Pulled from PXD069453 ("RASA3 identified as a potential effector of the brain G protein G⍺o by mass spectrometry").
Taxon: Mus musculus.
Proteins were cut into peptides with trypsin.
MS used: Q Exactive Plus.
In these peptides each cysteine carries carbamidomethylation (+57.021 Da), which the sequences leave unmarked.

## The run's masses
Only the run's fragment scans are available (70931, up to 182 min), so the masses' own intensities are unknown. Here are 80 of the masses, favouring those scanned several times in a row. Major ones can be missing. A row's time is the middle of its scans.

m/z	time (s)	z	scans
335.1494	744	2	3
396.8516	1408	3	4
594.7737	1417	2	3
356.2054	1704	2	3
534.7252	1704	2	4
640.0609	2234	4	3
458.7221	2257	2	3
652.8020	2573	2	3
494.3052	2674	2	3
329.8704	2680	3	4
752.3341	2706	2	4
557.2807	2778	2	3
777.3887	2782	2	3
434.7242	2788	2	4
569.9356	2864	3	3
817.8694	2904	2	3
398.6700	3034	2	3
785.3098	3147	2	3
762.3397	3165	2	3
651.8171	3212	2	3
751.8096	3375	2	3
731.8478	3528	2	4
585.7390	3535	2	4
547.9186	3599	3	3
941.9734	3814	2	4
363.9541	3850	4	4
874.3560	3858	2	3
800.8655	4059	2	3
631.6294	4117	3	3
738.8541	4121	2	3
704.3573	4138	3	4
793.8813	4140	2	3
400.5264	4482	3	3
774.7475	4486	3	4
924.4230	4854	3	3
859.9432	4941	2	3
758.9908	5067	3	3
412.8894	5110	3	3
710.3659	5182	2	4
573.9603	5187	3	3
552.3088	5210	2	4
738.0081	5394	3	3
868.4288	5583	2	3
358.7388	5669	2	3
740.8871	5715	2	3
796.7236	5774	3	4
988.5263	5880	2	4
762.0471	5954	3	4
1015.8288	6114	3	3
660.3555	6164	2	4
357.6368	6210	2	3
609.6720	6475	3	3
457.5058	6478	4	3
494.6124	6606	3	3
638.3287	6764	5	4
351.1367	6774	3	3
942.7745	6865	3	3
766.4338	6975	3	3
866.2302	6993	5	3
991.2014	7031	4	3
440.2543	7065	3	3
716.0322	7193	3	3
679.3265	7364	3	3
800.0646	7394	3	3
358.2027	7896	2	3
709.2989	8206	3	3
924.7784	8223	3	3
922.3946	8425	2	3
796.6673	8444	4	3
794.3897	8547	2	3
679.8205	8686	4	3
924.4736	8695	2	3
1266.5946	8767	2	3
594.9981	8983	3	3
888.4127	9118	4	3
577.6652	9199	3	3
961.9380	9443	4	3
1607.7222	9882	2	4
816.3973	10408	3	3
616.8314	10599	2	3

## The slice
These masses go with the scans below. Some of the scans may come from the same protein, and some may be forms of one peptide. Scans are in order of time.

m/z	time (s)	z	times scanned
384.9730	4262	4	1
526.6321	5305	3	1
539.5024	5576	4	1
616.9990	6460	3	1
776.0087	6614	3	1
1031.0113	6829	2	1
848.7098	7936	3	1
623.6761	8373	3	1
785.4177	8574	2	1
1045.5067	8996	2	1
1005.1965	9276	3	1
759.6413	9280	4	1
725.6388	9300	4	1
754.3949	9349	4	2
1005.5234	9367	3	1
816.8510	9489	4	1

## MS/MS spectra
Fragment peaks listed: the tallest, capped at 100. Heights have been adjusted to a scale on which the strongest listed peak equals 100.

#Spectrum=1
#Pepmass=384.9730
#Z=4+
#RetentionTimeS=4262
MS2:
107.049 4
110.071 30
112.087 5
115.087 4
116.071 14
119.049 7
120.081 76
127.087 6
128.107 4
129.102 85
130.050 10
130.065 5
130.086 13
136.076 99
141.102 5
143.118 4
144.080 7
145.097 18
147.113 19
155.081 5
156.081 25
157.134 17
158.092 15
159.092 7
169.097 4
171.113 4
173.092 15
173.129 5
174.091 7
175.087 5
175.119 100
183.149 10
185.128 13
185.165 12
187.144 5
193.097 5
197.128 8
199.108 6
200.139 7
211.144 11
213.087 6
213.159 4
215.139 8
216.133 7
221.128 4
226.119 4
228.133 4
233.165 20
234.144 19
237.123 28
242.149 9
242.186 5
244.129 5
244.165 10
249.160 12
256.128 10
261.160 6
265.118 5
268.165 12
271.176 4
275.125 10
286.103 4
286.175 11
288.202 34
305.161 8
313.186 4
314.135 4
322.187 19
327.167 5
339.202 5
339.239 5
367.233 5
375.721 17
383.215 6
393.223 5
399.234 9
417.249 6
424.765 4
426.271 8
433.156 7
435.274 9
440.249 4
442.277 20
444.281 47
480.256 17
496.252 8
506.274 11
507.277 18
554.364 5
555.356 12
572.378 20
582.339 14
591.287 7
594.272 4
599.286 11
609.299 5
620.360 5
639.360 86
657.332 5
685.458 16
Labelled peaks: y1 = 147.113, y2 = 234.144, y4 = 444.281, y5 = 572.378, y6 = 685.458, y7 2+ = 424.765, b2 = 185.128, b3 = 286.175, y1-H2O = 129.102, y1-NH3 = 130.086, y2-H2O = 216.133, y4-H2O = 426.271, y5-H2O = 554.364, b3-H2O = 268.165, b4-H2O = 339.202, b5-H2O = 440.249, a2 = 157.134, internal ATA-H2O = 226.119, internal ATA = 244.129, internal IKP = 339.239, imm Y = 136.076
Likeliest peptide: LATATETYIKPISK isolated at M+1
Probability: 0.99
Lower-ranked matches: nothing close

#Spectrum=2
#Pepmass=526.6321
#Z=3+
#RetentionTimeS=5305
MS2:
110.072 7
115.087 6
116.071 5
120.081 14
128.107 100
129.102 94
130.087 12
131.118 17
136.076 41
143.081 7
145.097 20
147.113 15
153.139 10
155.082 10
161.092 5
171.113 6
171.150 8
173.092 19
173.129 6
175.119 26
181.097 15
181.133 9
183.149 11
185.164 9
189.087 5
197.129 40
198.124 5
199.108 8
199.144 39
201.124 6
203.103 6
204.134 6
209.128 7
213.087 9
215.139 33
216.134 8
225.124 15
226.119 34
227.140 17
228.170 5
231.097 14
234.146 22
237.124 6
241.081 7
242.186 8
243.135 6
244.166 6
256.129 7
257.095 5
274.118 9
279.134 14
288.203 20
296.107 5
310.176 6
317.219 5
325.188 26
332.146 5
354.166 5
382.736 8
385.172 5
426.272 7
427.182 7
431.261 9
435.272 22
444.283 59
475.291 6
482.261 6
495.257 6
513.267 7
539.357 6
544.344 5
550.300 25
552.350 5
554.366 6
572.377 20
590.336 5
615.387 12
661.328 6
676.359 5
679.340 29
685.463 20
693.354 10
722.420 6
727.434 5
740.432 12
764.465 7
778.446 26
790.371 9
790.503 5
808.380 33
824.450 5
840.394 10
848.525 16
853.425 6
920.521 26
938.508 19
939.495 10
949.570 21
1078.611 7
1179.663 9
Labelled peaks: y1 = 147.113, y2 = 234.146, y4 = 444.283, y5 = 572.377, y6 = 685.463, y7 = 848.525, y8 = 949.570, y8 2+ = 475.291, y9 = 1078.611, y10 = 1179.663, y10 2+ = 590.336, b2 = 227.140, y1-H2O = 129.102, y1-NH3 = 130.087, y2-H2O = 216.134, y4-H2O = 426.272, y5-H2O = 554.366, b2-H2O = 209.128, b3-H2O = 310.176, b5-H2O = 482.261, a1 = 128.107, a2 = 199.144, internal TET = 332.146, imm Y = 136.076
Likeliest peptide: (ac)-LATATETYIKPISK
Probability: 0.80
Lower-ranked matches: none of these [0.20]

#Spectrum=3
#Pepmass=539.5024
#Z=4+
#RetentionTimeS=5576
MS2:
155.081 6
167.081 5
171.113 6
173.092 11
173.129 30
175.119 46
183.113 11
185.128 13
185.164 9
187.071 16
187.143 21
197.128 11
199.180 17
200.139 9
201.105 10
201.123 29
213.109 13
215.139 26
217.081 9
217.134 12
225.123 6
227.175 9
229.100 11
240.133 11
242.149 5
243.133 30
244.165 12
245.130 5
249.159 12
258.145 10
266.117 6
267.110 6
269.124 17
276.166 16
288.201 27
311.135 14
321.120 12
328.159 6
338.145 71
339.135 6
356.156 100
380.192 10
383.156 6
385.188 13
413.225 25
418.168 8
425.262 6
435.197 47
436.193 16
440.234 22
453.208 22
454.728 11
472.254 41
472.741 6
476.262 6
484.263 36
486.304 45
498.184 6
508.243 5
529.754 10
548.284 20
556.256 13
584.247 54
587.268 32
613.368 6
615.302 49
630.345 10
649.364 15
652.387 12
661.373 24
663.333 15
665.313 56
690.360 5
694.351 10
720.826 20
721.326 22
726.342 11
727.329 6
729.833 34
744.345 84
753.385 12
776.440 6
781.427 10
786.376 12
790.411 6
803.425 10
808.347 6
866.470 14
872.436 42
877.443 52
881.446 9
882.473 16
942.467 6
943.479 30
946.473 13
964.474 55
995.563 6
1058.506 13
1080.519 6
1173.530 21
Labelled peaks: y1 = 175.119, y2 = 276.166, y3 = 413.225, y4 = 484.263, y5 = 615.302, y6 = 744.345, y7 = 872.436, y8 = 943.479, y9 = 1058.506, y9 2+ = 529.754, y10 = 1173.530, y10 2+ = 587.268, y12 2+ = 665.313, y13 2+ = 729.833, y14 2+ = 786.376, b1 = 155.081, b3 = 269.124, b4 = 356.156, b5 = 453.208, b6 = 584.247, y13-H2O 2+ = 720.826, y13-NH3 2+ = 721.326, b4-H2O = 338.145, b5-H2O = 435.197, a4 = 328.159, a6 = 556.256, internal EG = 187.071, internal AK = 200.139, internal PM-CO = 201.105, internal IE-CO = 215.139, internal MI-CO = 217.134, internal IE-H2O = 225.123, internal PM = 229.100, internal KE-H2O = 240.133, internal IE = 243.133, internal MI = 245.130, internal KE = 258.145
Likeliest peptide: (+26)-QGGSPMIEGVDDAKEMAHTR
Probability: 0.90
Lower-ranked matches: nothing close

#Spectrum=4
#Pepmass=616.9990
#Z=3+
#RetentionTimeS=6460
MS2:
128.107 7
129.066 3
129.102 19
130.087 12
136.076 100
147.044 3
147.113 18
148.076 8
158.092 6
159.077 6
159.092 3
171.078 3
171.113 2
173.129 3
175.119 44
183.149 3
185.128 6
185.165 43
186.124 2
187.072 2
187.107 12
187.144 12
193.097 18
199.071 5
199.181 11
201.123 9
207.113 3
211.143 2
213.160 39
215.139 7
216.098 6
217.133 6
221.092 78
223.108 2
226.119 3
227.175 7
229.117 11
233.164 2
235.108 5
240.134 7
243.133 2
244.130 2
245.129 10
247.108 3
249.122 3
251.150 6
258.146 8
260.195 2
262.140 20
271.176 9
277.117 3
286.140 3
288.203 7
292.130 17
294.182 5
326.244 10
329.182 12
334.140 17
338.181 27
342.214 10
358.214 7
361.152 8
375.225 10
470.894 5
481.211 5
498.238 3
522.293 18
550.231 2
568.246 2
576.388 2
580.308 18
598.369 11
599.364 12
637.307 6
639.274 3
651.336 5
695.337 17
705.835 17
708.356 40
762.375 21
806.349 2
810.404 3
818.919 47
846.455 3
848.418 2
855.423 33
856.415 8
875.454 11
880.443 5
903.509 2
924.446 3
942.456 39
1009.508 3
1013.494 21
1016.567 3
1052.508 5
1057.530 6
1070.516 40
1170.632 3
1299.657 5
Labelled peaks: y1 = 175.119, y2 = 338.181, y4 = 580.308, y5 = 695.337, y7 = 880.443, y8 = 1009.508, y10 2+ = 637.307, y11 2+ = 705.835, y12 2+ = 762.375, y13 2+ = 818.919, y14 2+ = 875.454, b2 = 213.160, b3 = 326.244, b5 = 576.388, y1-NH3 = 158.092, y13-NH3 2+ = 810.404, a2 = 185.165, imm Y = 136.076
Likeliest peptide: VLLLHLEEGKDLEYR + a sodium ion in place of a proton (+21.982 Da) (site open)
Probability: 0.90
Lower-ranked matches: nothing close

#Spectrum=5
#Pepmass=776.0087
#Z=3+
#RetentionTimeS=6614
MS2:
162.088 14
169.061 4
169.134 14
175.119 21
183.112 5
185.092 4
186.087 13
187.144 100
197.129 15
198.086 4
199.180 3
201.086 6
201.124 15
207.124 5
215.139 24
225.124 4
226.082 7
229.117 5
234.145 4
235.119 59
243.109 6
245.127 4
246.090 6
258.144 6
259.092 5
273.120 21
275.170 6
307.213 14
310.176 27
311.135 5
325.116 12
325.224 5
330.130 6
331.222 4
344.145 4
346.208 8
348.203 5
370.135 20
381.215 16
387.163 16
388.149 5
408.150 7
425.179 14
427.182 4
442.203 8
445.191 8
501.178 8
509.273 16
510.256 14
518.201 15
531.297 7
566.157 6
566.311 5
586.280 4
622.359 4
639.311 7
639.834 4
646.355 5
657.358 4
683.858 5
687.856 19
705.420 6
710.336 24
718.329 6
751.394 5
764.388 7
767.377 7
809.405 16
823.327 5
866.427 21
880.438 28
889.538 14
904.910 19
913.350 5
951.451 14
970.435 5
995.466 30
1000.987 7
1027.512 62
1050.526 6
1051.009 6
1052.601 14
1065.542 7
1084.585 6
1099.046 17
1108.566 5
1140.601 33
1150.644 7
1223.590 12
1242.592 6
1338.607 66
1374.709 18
Labelled peaks: y2 = 310.176, y3 = 381.215, y4 = 510.256, y6 = 710.336, y7 = 809.405, y8 = 880.438, y9 = 1027.512, y10 = 1140.601, y12 = 1374.709, y12 2+ = 687.856, y16 2+ = 904.910, y17 2+ = 970.435, b3 = 273.120, b4 = 387.163, b5 = 518.201, b4-NH3 = 370.135, b5-NH3 = 501.178, a3 = 245.127, internal AEE = 330.130, internal PHI = 348.203, internal PHIFA = 566.311
Likeliest peptide: SGQNMGDM(ox)DPHIFAVAEEAYK
Probability: 0.99
Lower-ranked matches: nothing close

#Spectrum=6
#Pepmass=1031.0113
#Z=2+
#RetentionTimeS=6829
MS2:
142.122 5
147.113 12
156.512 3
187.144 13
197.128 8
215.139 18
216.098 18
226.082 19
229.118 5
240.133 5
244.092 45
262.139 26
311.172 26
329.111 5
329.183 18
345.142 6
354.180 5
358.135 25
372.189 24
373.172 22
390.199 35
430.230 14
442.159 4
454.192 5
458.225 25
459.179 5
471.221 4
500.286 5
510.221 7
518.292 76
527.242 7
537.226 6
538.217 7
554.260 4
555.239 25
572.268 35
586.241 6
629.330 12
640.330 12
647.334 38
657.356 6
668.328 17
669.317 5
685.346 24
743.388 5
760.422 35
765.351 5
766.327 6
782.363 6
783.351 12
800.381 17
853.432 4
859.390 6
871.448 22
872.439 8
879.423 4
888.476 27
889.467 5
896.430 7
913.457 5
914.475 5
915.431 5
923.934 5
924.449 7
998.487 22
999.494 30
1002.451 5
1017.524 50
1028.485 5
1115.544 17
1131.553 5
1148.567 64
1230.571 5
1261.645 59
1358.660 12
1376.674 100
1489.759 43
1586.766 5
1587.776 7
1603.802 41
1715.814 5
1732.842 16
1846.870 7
Labelled peaks: y1 = 147.113, y2 = 262.139, y3 = 390.199, y4 = 518.292, y5 = 647.334, y6 = 760.422, y7 = 888.476, y8 = 1017.524, y9 = 1148.567, y10 = 1261.645, y11 = 1376.674, y12 = 1489.759, y13 = 1603.802, y14 = 1732.842, y15 = 1846.870, y15 2+ = 923.934, b2 = 215.139, b3 = 329.183, b4 = 458.225, b5 = 572.268, b6 = 685.346, b7 = 800.381, b8 = 913.457, y3-H2O = 372.189, y3-NH3 = 373.172, y4-H2O = 500.286, y5-H2O = 629.330, y6-NH3 = 743.388, y7-NH3 = 871.448, y11-H2O = 1358.660, y13-NH3 = 1586.766, y14-NH3 = 1715.814, y15-NH3 2+ = 915.431, b2-H2O = 197.128, b3-H2O = 311.172, b5-H2O = 554.260, b5-NH3 = 555.239, b6-NH3 = 668.328, b7-H2O = 782.363, b7-NH3 = 783.351, b8-NH3 = 896.430, a2 = 187.144, a4 = 430.230, a6 = 657.356, internal TN = 216.098, internal NE-H2O = 226.082, internal LD = 229.118, internal NE = 244.092, internal TNE = 345.142, internal NEN = 358.135, internal NENL = 471.221, y13-NH3 M+1 = 1587.776
Likeliest peptide: LTNENLDLMEQLEKQDK
Probability: 0.99
Lower-ranked matches: nothing close

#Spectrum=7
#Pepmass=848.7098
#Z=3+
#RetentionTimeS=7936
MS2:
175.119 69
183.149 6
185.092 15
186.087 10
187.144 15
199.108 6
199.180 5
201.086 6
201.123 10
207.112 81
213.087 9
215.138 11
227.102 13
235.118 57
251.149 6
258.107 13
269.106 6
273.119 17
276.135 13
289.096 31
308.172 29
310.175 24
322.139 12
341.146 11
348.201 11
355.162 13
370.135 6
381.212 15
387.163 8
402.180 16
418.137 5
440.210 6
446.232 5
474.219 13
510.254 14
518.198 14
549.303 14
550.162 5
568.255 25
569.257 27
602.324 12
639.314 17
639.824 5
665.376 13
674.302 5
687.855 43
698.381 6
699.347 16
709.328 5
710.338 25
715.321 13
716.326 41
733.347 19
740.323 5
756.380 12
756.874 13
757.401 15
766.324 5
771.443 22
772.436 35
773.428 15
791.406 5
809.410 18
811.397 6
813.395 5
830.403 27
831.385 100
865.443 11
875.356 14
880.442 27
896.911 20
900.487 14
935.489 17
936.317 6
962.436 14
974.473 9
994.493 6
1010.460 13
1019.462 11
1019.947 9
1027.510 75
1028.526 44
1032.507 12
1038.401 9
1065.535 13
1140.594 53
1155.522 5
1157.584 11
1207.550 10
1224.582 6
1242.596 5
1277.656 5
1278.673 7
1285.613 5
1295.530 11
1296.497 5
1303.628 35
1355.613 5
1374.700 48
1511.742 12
Against scan 5, the neutral mass is about 218.10 Da heavier. Shared peaks include that scan's y4, y6, y7, y8, y9, y10, y12 and y12 2+.
Labelled peaks: y2 = 310.175, y3 = 381.212, y4 = 510.254, y6 = 710.338, y7 = 809.410, y8 = 880.442, y9 = 1027.510, y10 = 1140.594, y11 = 1277.656, y12 = 1374.700, y12 2+ = 687.855, y16 2+ = 896.911, y17 2+ = 962.436, y18 2+ = 1019.462, y21 2+ = 1155.522, b3 = 322.139, y7-H2O = 791.406, y18-H2O 2+ = 1010.460, a2 = 207.112, internal SGQ = 273.119, internal PHI = 348.201, internal SGQN = 387.163, internal NMGD = 418.137, internal PHIFAV = 665.376
Likeliest peptide: AYSGQNMGDMDPHIFAVAEEAYK
Probability: 0.99
Lower-ranked matches: nothing close

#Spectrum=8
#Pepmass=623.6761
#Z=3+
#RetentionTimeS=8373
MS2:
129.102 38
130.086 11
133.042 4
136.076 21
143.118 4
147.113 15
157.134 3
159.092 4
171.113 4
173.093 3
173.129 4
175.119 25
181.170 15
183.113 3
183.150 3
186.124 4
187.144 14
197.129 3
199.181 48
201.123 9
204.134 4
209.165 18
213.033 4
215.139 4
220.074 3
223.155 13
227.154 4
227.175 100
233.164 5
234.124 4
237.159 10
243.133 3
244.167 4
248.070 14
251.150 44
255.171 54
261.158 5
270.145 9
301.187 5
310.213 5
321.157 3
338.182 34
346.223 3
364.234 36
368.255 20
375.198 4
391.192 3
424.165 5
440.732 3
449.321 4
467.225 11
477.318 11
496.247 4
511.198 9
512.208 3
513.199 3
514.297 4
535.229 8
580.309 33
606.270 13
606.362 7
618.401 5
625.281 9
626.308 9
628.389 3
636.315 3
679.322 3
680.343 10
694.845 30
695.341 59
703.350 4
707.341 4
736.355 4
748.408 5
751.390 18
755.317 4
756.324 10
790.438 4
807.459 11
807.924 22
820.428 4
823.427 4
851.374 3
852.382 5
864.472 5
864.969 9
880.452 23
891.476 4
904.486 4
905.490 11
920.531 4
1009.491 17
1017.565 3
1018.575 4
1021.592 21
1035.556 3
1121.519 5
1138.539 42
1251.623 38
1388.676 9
Relative to scan 4, the neutral mass is about 20.03 Da heavier. Recurring here: that scan's y1, y2, y4, y5, y7 and y8.
Labelled peaks: y1 = 175.119, y2 = 338.182, y3 = 467.225, y4 = 580.309, y5 = 695.341, y6 = 823.427, y7 = 880.452, y7 2+ = 440.732, y8 = 1009.491, y9 = 1138.539, y10 = 1251.623, y11 = 1388.676, y11 2+ = 694.845, y12 2+ = 751.390, y13 2+ = 807.924, y14 2+ = 864.472, b2 = 255.171, b3 = 368.255, b5 = 618.401, y2-NH3 = 321.157, y8-H2O 2+ = 496.247, y9-NH3 = 1121.519, b2-H2O = 237.159, a2 = 227.175, internal GK = 186.124, internal LE-CO = 215.139, internal LH-CO = 223.155, internal LE = 243.133, internal LH = 251.150, internal LLH = 364.234, internal LLLH = 477.318, imm Y = 136.076, y14 2+ M+1 = 864.969
Likeliest peptide: (ac)-VLLLHLEEGKDLEYR
Probability: 0.85
Lower-ranked matches: none of these [0.15]

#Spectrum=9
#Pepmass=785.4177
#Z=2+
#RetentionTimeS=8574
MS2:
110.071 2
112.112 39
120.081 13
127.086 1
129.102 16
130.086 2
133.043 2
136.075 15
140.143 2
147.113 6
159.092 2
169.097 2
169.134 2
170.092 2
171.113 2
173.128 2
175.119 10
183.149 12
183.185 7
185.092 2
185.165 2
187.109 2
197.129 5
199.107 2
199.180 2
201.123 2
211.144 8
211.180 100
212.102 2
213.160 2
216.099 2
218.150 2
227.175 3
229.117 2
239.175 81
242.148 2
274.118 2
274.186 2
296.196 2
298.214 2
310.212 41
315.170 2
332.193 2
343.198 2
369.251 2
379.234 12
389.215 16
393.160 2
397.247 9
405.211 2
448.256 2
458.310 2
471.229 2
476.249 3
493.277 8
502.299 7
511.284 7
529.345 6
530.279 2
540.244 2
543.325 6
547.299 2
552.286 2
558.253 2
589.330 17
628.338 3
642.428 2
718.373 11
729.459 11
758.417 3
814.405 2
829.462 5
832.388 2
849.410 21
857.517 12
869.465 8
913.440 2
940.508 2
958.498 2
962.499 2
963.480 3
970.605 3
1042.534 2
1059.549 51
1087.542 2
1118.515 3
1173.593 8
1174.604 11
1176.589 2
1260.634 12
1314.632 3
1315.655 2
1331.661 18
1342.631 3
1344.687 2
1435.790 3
Labelled peaks: y1 = 147.113, y2 = 218.150, y3 = 332.193, y4 = 389.215, y5 = 502.299, y6 = 589.330, y7 = 718.373, y8 = 849.410, y9 = 962.499, y10 = 1059.549, y10 2+ = 530.279, y11 = 1173.593, y12 = 1260.634, y13 = 1331.661, b2 = 239.175, b3 = 310.212, b4 = 397.247, b5 = 511.284, y1-H2O = 129.102, y1-NH3 = 130.086, y2-NH3 = 201.123, y8-NH3 = 832.388, y13-NH3 = 1314.632, b4-H2O = 379.234, b5-H2O = 493.277, a2 = 211.180, a4 = 369.251, internal IG = 171.113, internal PI-CO = 183.149, internal PI = 211.144, internal NP = 212.102, internal PIME = 471.229, y11 M+1 = 1174.604
Likeliest peptide: (+26)-VLASNPIMESIGNAK
Probability: 0.85
Lower-ranked matches: none of these [0.15]

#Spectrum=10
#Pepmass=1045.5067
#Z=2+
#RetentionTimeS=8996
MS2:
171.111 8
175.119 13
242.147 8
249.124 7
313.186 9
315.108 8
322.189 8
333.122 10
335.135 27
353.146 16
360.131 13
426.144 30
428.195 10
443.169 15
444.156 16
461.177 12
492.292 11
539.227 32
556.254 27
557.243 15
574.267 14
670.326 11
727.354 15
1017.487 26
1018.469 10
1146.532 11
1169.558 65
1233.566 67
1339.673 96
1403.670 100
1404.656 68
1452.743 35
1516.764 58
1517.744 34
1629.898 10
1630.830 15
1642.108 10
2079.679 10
Labelled peaks: y1 = 175.119, y2 = 322.189, y4 = 492.292, y8 = 1017.487, y9 = 1146.532, y10 = 1233.566, y12 = 1403.670, y13 = 1516.764, b3 = 360.131, b4 = 461.177, b5 = 574.267, y10-CH4SO = 1169.558, y12-CH4SO = 1339.673, b4-H2O = 443.169, b4-NH3 = 444.156, b5-H2O = 556.254, b5-NH3 = 557.243, b6-NH3 = 670.326, b7-NH3 = 727.354, internal ACT = 333.122
Likeliest peptide: QACTLLGISESYQM(ox)GIFR
Probability: 0.99
Lower-ranked matches: nothing close

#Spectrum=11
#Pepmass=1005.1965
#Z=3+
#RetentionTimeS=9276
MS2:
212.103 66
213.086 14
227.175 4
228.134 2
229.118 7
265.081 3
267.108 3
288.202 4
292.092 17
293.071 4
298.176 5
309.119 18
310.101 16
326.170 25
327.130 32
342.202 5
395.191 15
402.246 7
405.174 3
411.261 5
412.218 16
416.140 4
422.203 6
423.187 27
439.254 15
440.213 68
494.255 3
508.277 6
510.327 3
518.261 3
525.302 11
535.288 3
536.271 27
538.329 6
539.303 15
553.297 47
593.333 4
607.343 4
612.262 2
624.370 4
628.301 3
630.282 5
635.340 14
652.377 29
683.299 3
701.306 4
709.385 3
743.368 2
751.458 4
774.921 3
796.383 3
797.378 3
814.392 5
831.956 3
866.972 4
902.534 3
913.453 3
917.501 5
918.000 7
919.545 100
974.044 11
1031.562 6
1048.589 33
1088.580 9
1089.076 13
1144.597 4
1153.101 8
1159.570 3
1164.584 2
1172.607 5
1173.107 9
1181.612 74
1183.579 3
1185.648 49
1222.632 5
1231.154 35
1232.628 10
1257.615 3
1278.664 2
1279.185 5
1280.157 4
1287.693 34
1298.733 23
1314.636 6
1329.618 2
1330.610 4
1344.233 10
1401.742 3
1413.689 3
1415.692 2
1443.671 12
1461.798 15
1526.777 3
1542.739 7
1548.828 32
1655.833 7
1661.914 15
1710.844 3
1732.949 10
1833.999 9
Labelled peaks: y2 = 288.202, y3 = 402.246, y4 = 539.303, y6 = 751.458, y8 = 919.545, y9 = 1048.589, y10 = 1185.648, y10 2+ = 593.333, y11 = 1298.733, y12 = 1461.798, y13 = 1548.828, y13 2+ = 774.921, y14 = 1661.914, y15 = 1732.949, y15 2+ = 866.972, y16 = 1833.999, y16 2+ = 917.501, y17 2+ = 974.044, y18 2+ = 1031.562, y19 2+ = 1088.580, y20 2+ = 1153.101, y22 2+ = 1231.154, y23 2+ = 1287.693, y24 2+ = 1344.233, y25 2+ = 1401.742, b2 = 212.103, b3 = 327.130, b4 = 440.213, b5 = 553.297, b7 = 709.385, b22 2+ = 1181.612, y20-NH3 2+ = 1144.597, y22-NH3 2+ = 1222.632, y23-NH3 2+ = 1279.185, b3-H2O = 309.119, b3-NH3 = 310.101, b4-H2O = 422.203, b4-NH3 = 423.187, b5-H2O = 535.288, b5-NH3 = 536.271, b6-NH3 = 635.340, b22-H2O 2+ = 1172.607, a4 = 412.218, a5 = 525.302, internal PD = 213.086, internal IL = 227.175, internal NL = 228.134, internal DI = 229.118, internal HE = 267.108, internal PDI = 326.170, internal DIL = 342.202, internal GEND = 416.140, internal PDIL = 439.254, y16 2+ M+1 = 918.000, y19 2+ M+1 = 1089.076, b22-H2O 2+ M+1 = 1173.107
Likeliest peptide: NPDILVGENDLTALSYLHEPAVLHNLR
Probability: 0.99
Lower-ranked matches: nothing close

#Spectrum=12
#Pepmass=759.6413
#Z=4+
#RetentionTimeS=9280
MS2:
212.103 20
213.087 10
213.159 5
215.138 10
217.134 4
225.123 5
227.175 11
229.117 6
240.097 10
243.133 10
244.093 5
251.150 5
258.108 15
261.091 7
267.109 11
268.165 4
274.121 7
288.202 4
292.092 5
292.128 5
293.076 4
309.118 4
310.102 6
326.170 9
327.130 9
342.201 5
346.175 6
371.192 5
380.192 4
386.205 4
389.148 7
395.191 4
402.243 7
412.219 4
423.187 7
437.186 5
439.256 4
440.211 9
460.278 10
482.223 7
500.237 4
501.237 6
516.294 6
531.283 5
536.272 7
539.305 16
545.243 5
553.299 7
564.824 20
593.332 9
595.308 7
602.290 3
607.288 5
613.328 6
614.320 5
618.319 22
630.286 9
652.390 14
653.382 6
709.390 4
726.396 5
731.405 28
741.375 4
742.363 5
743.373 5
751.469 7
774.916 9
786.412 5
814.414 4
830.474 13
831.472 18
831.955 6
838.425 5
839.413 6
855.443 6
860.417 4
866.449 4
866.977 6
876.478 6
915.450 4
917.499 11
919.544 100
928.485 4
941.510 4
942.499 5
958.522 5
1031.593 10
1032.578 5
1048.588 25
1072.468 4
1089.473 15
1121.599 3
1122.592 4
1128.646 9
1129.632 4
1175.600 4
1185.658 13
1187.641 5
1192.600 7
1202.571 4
Compared with scan 11, the neutral mass is about 21.97 Da heavier. Recurring here: scan 11's y6, y8, y9, y10, y10 2+, y13 2+, y15 2+ and y16 2+. Shifted by that mass, divided by the ion's charge: scan 11's b22 2+ to 1192.600.
Labelled peaks: y2 = 288.202, y3 = 402.243, y4 = 539.305, y5 = 652.390, y6 = 751.469, y8 = 919.544, y8 2+ = 460.278, y9 = 1048.588, y10 = 1185.658, y10 2+ = 593.332, y12 2+ = 731.405, y13 2+ = 774.916, y14 2+ = 831.472, y15 2+ = 866.977, y16 2+ = 917.499, b2 = 212.103, b3 = 327.130, b4 = 440.211, b5 = 553.299, b7 = 709.390, b8 = 838.425, b10 = 1089.473, b11 = 1202.571, b22 2+ = 1192.600, y9-NH3 2+ = 516.294, b3-H2O = 309.118, b3-NH3 = 310.102, b4-NH3 = 423.187, b5-NH3 = 536.272, b10-NH3 = 1072.468, a4 = 412.219, internal PD = 213.087, internal LV = 213.159, internal LT = 215.138, internal IL = 227.175, internal DI = 229.117, internal EN = 244.093, internal LH = 251.150, internal HE = 267.109, internal PAV = 268.165, internal PDI = 326.170, internal DIL = 342.201, internal LHE = 380.192, internal PDIL = 439.256
Likeliest peptide: NPDILVGENDLTALSYLHEPAVLHNLR, carrying a sodium ion in place of a proton (+21.982 Da) at an undetermined site
Probability: 0.90
Lower-ranked matches: nothing close

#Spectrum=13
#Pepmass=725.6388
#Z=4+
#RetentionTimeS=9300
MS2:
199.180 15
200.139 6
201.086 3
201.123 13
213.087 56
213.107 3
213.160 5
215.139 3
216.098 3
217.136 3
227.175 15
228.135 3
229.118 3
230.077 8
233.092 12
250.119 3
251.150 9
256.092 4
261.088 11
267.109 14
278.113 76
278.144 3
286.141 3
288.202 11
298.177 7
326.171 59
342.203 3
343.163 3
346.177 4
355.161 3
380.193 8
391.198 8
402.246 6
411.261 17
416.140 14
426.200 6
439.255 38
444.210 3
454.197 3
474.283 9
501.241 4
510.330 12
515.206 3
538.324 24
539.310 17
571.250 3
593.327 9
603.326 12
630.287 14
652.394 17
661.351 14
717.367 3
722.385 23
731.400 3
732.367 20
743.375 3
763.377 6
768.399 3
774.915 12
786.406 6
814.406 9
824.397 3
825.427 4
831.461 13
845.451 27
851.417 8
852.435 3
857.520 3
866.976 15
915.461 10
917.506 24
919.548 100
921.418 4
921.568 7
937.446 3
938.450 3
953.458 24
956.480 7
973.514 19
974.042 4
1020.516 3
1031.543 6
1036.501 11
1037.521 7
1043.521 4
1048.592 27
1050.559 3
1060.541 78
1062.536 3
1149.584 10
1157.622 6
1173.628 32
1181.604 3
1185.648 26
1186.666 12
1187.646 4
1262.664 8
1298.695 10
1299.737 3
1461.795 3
Relative to scan 11, the neutral mass is about 114.04 Da lighter. Shared peaks include that scan's y9, y10, y10 2+, y12, y13 2+, y15 2+, y16 2+ and y17 2+. Shifted by that mass: that scan's b3 to 213.087 (b2 here), b4 to 326.171 (b3 here), b5 to 439.255 (b4 here).
Labelled peaks: y2 = 288.202, y3 = 402.246, y4 = 539.310, y5 = 652.394, y8 = 919.548, y9 = 1048.592, y10 = 1185.648, y10 2+ = 593.327, y12 = 1461.795, y12 2+ = 731.400, y13 2+ = 774.915, y14 2+ = 831.461, y15 2+ = 866.976, y16 2+ = 917.506, y17 2+ = 974.042, y21 2+ = 1181.604, b2 = 213.087, b3 = 326.171, b4 = 439.255, b5 = 538.324, b9 = 953.458, b11-H2O = 1149.584, a3 = 298.177, a4 = 411.261, a5 = 510.330, internal IL-CO = 199.180, internal NL-CO = 200.139, internal LS = 201.123, internal LV = 213.160, internal LT = 215.139, internal IL = 227.175, internal NL = 228.135, internal DI = 229.118, internal ND = 230.077, internal LH = 251.150, internal HE = 267.109, internal VGE = 286.141, internal DIL = 342.203, internal NDL = 343.163, internal LHE = 380.193, internal GEND = 416.140, internal NDLT = 444.210, internal SYLH = 501.241
Likeliest peptide: PDILVGENDLTALSYLHEPAVLHNLR
Probability: 0.99
Lower-ranked matches: nothing close

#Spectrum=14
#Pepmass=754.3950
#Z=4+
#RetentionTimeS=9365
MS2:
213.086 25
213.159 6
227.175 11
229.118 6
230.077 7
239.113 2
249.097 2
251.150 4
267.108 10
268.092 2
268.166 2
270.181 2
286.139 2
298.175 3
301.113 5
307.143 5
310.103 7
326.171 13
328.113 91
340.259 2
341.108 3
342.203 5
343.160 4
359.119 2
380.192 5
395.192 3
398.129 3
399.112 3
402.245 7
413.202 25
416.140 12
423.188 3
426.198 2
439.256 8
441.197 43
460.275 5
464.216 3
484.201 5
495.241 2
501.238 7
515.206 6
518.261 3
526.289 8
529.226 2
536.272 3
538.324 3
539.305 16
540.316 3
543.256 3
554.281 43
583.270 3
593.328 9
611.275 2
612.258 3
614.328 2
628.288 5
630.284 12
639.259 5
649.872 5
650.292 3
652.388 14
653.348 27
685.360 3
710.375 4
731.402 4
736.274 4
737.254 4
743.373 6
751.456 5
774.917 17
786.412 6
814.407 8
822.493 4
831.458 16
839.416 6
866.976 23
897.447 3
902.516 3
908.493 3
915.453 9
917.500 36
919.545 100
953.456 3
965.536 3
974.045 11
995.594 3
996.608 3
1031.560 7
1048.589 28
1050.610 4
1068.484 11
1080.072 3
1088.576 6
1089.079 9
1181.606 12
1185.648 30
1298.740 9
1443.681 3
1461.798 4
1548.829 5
Relative to scan 11, the neutral mass is about 0.98 Da heavier. Recurring here: that scan's y12, y13, y13 2+, y15 2+, y16 2+, y17 2+, y18 2+ and y19 2+. Shifted by that mass: scan 11's b2 to 213.086, b3 to 328.113, b4 to 441.197, b5 to 554.281, b7 to 710.375.
Labelled peaks: y3 = 402.245, y4 = 539.305, y5 = 652.388, y6 = 751.456, y7 = 822.493, y8 = 919.545, y8 2+ = 460.275, y9 = 1048.589, y10 = 1185.648, y10 2+ = 593.328, y11 = 1298.740, y11 2+ = 649.872, y12 = 1461.798, y12 2+ = 731.402, y13 = 1548.829, y13 2+ = 774.917, y14 2+ = 831.458, y15 2+ = 866.976, y16 2+ = 917.500, y17 2+ = 974.045, y18 2+ = 1031.560, y19 2+ = 1088.576, y21 2+ = 1181.606, b2 = 213.086, b3 = 328.113, b4 = 441.197, b5 = 554.281, b6 = 653.348, b7 = 710.375, b8 = 839.416, b9 = 953.456, b10 = 1068.484, y8-NH3 = 902.516, y16-H2O 2+ = 908.493, y17-NH3 2+ = 965.536, y19-NH3 2+ = 1080.072, b3-H2O = 310.103, b4-H2O = 423.188, b5-H2O = 536.272, a4 = 413.202, a5 = 526.289, internal LV = 213.159, internal IL = 227.175, internal DI = 229.118, internal ND = 230.077, internal HE-CO = 239.113, internal HE-H2O = 249.097, internal LH = 251.150, internal HE = 267.108, internal PAV = 268.166, internal LVG = 270.181, internal VGE = 286.139, internal GEN = 301.113, internal PDI = 326.171, internal END-H2O = 341.108, internal DIL = 342.203, internal NDL = 343.160, internal END = 359.119, internal LHE = 380.192, internal GEND = 416.140, internal PDIL = 439.256, internal PDILV = 538.324, internal YLHE = 543.256, y19 2+ M+1 = 1089.079
Likeliest peptide: N(deam)PDILVGENDLTALSYLHEPAVLHNLR
Probability: 0.98
Lower-ranked matches: nothing close

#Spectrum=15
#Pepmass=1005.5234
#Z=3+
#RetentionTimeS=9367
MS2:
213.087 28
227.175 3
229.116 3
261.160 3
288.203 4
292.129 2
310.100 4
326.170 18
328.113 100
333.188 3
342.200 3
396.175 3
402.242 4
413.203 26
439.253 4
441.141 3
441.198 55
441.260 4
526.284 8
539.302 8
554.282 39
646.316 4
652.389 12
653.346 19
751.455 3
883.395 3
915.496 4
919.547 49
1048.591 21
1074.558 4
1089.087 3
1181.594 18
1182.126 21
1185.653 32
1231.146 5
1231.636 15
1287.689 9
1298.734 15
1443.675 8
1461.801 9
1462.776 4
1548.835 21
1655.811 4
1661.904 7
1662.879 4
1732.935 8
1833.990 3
The same neutral mass as scan 14, in a different charge state and at about the same time. Shared peaks include scan 14's y6, y8, y9, y10, y11, y12, y13 and y21 2+.
Labelled peaks: y2 = 288.203, y3 = 402.242, y4 = 539.302, y5 = 652.389, y6 = 751.455, y8 = 919.547, y9 = 1048.591, y10 = 1185.653, y11 = 1298.734, y12 = 1461.801, y13 = 1548.835, y14 = 1661.904, y15 = 1732.935, y16 = 1833.990, y21 2+ = 1181.594, y22 2+ = 1231.146, y23 2+ = 1287.689, b2 = 213.087, b3 = 328.113, b4 = 441.198, b5 = 554.282, b6 = 653.346, b3-H2O = 310.100, a4 = 413.203, a5 = 526.284, internal IL = 227.175, internal DI = 229.116, internal PDI = 326.170, internal DIL = 342.200, internal PDIL = 439.253
Likeliest peptide: N(deam)PDILVGENDLTALSYLHEPAVLHNLR
Probability: 0.98
Lower-ranked matches: nothing close

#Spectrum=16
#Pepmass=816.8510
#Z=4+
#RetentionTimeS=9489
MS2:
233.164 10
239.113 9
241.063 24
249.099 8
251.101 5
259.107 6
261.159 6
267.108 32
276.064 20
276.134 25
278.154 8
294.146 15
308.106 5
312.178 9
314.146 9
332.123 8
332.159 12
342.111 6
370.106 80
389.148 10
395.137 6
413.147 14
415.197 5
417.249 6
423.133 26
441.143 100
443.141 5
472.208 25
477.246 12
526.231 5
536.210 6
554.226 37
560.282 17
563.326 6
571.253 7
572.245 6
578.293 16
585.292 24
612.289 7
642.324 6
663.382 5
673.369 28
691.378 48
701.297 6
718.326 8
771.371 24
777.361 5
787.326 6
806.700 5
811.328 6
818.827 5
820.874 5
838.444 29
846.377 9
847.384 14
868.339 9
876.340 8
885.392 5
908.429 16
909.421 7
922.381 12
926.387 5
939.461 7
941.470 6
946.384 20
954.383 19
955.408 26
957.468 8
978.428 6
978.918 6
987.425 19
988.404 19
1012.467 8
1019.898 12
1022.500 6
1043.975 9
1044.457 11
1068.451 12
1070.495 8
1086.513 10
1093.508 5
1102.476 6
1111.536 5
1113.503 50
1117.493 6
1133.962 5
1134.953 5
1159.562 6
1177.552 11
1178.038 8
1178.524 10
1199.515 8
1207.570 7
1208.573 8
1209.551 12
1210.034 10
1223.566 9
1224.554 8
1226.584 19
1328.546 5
Labelled peaks: y2 = 312.178, y3 = 472.208, y4 = 585.292, y5 = 771.371, y6 = 908.429, y7 = 1068.451, y11 2+ = 818.827, y12 2+ = 876.340, y14 2+ = 954.383, y15 2+ = 1019.898, y17 2+ = 1133.962, b2 = 267.108, b4 = 477.246, b5 = 578.293, b6 = 691.378, b7 = 838.444, b9 = 1113.503, b10 = 1226.584, y14-CH4SO 2+ = 922.381, b2-H2O = 249.099, b5-H2O = 560.282, b6-H2O = 673.369, b10-H2O = 1208.573, a2 = 239.113, a6 = 663.382, internal CDL = 389.148, internal FCD = 423.133
Likeliest peptide: HEPLTIFCDLMGVDYEEM(ox)CHWLCHR
Probability: 0.75
Lower-ranked matches: HEPLTIFCDLM(ox)GVDYEEMCHWLCHR [0.25]
Same sequence; the site is what is uncertain.

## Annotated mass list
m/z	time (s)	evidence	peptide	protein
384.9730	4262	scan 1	LATATETYIKPISK isolated at M+1	Myo5a
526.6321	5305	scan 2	(ac)-LATATETYIKPISK (uncertain)	Myo5a, if the peptide is right
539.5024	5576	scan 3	(+26)-QGGSPMIEGVDDAKEMAHTR	Myo5a
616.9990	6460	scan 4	VLLLHLEEGKDLEYR and a sodium ion in place of a proton (+21.982 Da), position not fixed by the fragments	Myo5a
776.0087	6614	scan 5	SGQNMGDM(ox)DPHIFAVAEEAYK	Myo5a (or a close relative)
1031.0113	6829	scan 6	LTNENLDLMEQLEKQDK	a variant or close relative of Myo5a
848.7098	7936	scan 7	AYSGQNMGDMDPHIFAVAEEAYK	Myo5a (or a close relative)
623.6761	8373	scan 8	(ac)-VLLLHLEEGKDLEYR	Myo5a
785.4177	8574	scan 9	(+26)-VLASNPIMESIGNAK	Myo5a
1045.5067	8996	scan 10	QACTLLGISESYQM(ox)GIFR	Myo5a
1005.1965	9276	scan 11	NPDILVGENDLTALSYLHEPAVLHNLR	Myo5a
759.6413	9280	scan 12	NPDILVGENDLTALSYLHEPAVLHNLR + a sodium ion in place of a proton (+21.982 Da) (site open)	Myo5a
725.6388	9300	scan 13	PDILVGENDLTALSYLHEPAVLHNLR	Myo5a
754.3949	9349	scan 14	N(deam)PDILVGENDLTALSYLHEPAVLHNLR	Myo5a
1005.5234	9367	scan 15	N(deam)PDILVGENDLTALSYLHEPAVLHNLR	Myo5a
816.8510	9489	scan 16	HEPLTIFCDLMGVDYEEM(ox)CHWLCHR (site uncertain)	Myo5a

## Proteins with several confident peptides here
- Scans 1, 3, 4, 5, 6, 7, 8, 9, 10, 11, 12, 13, 14, 15 and 16: 11 peptides of Unconventional myosin-Va (Myo5a, Q99104) or of its close relatives. Scan 2 may belong here too.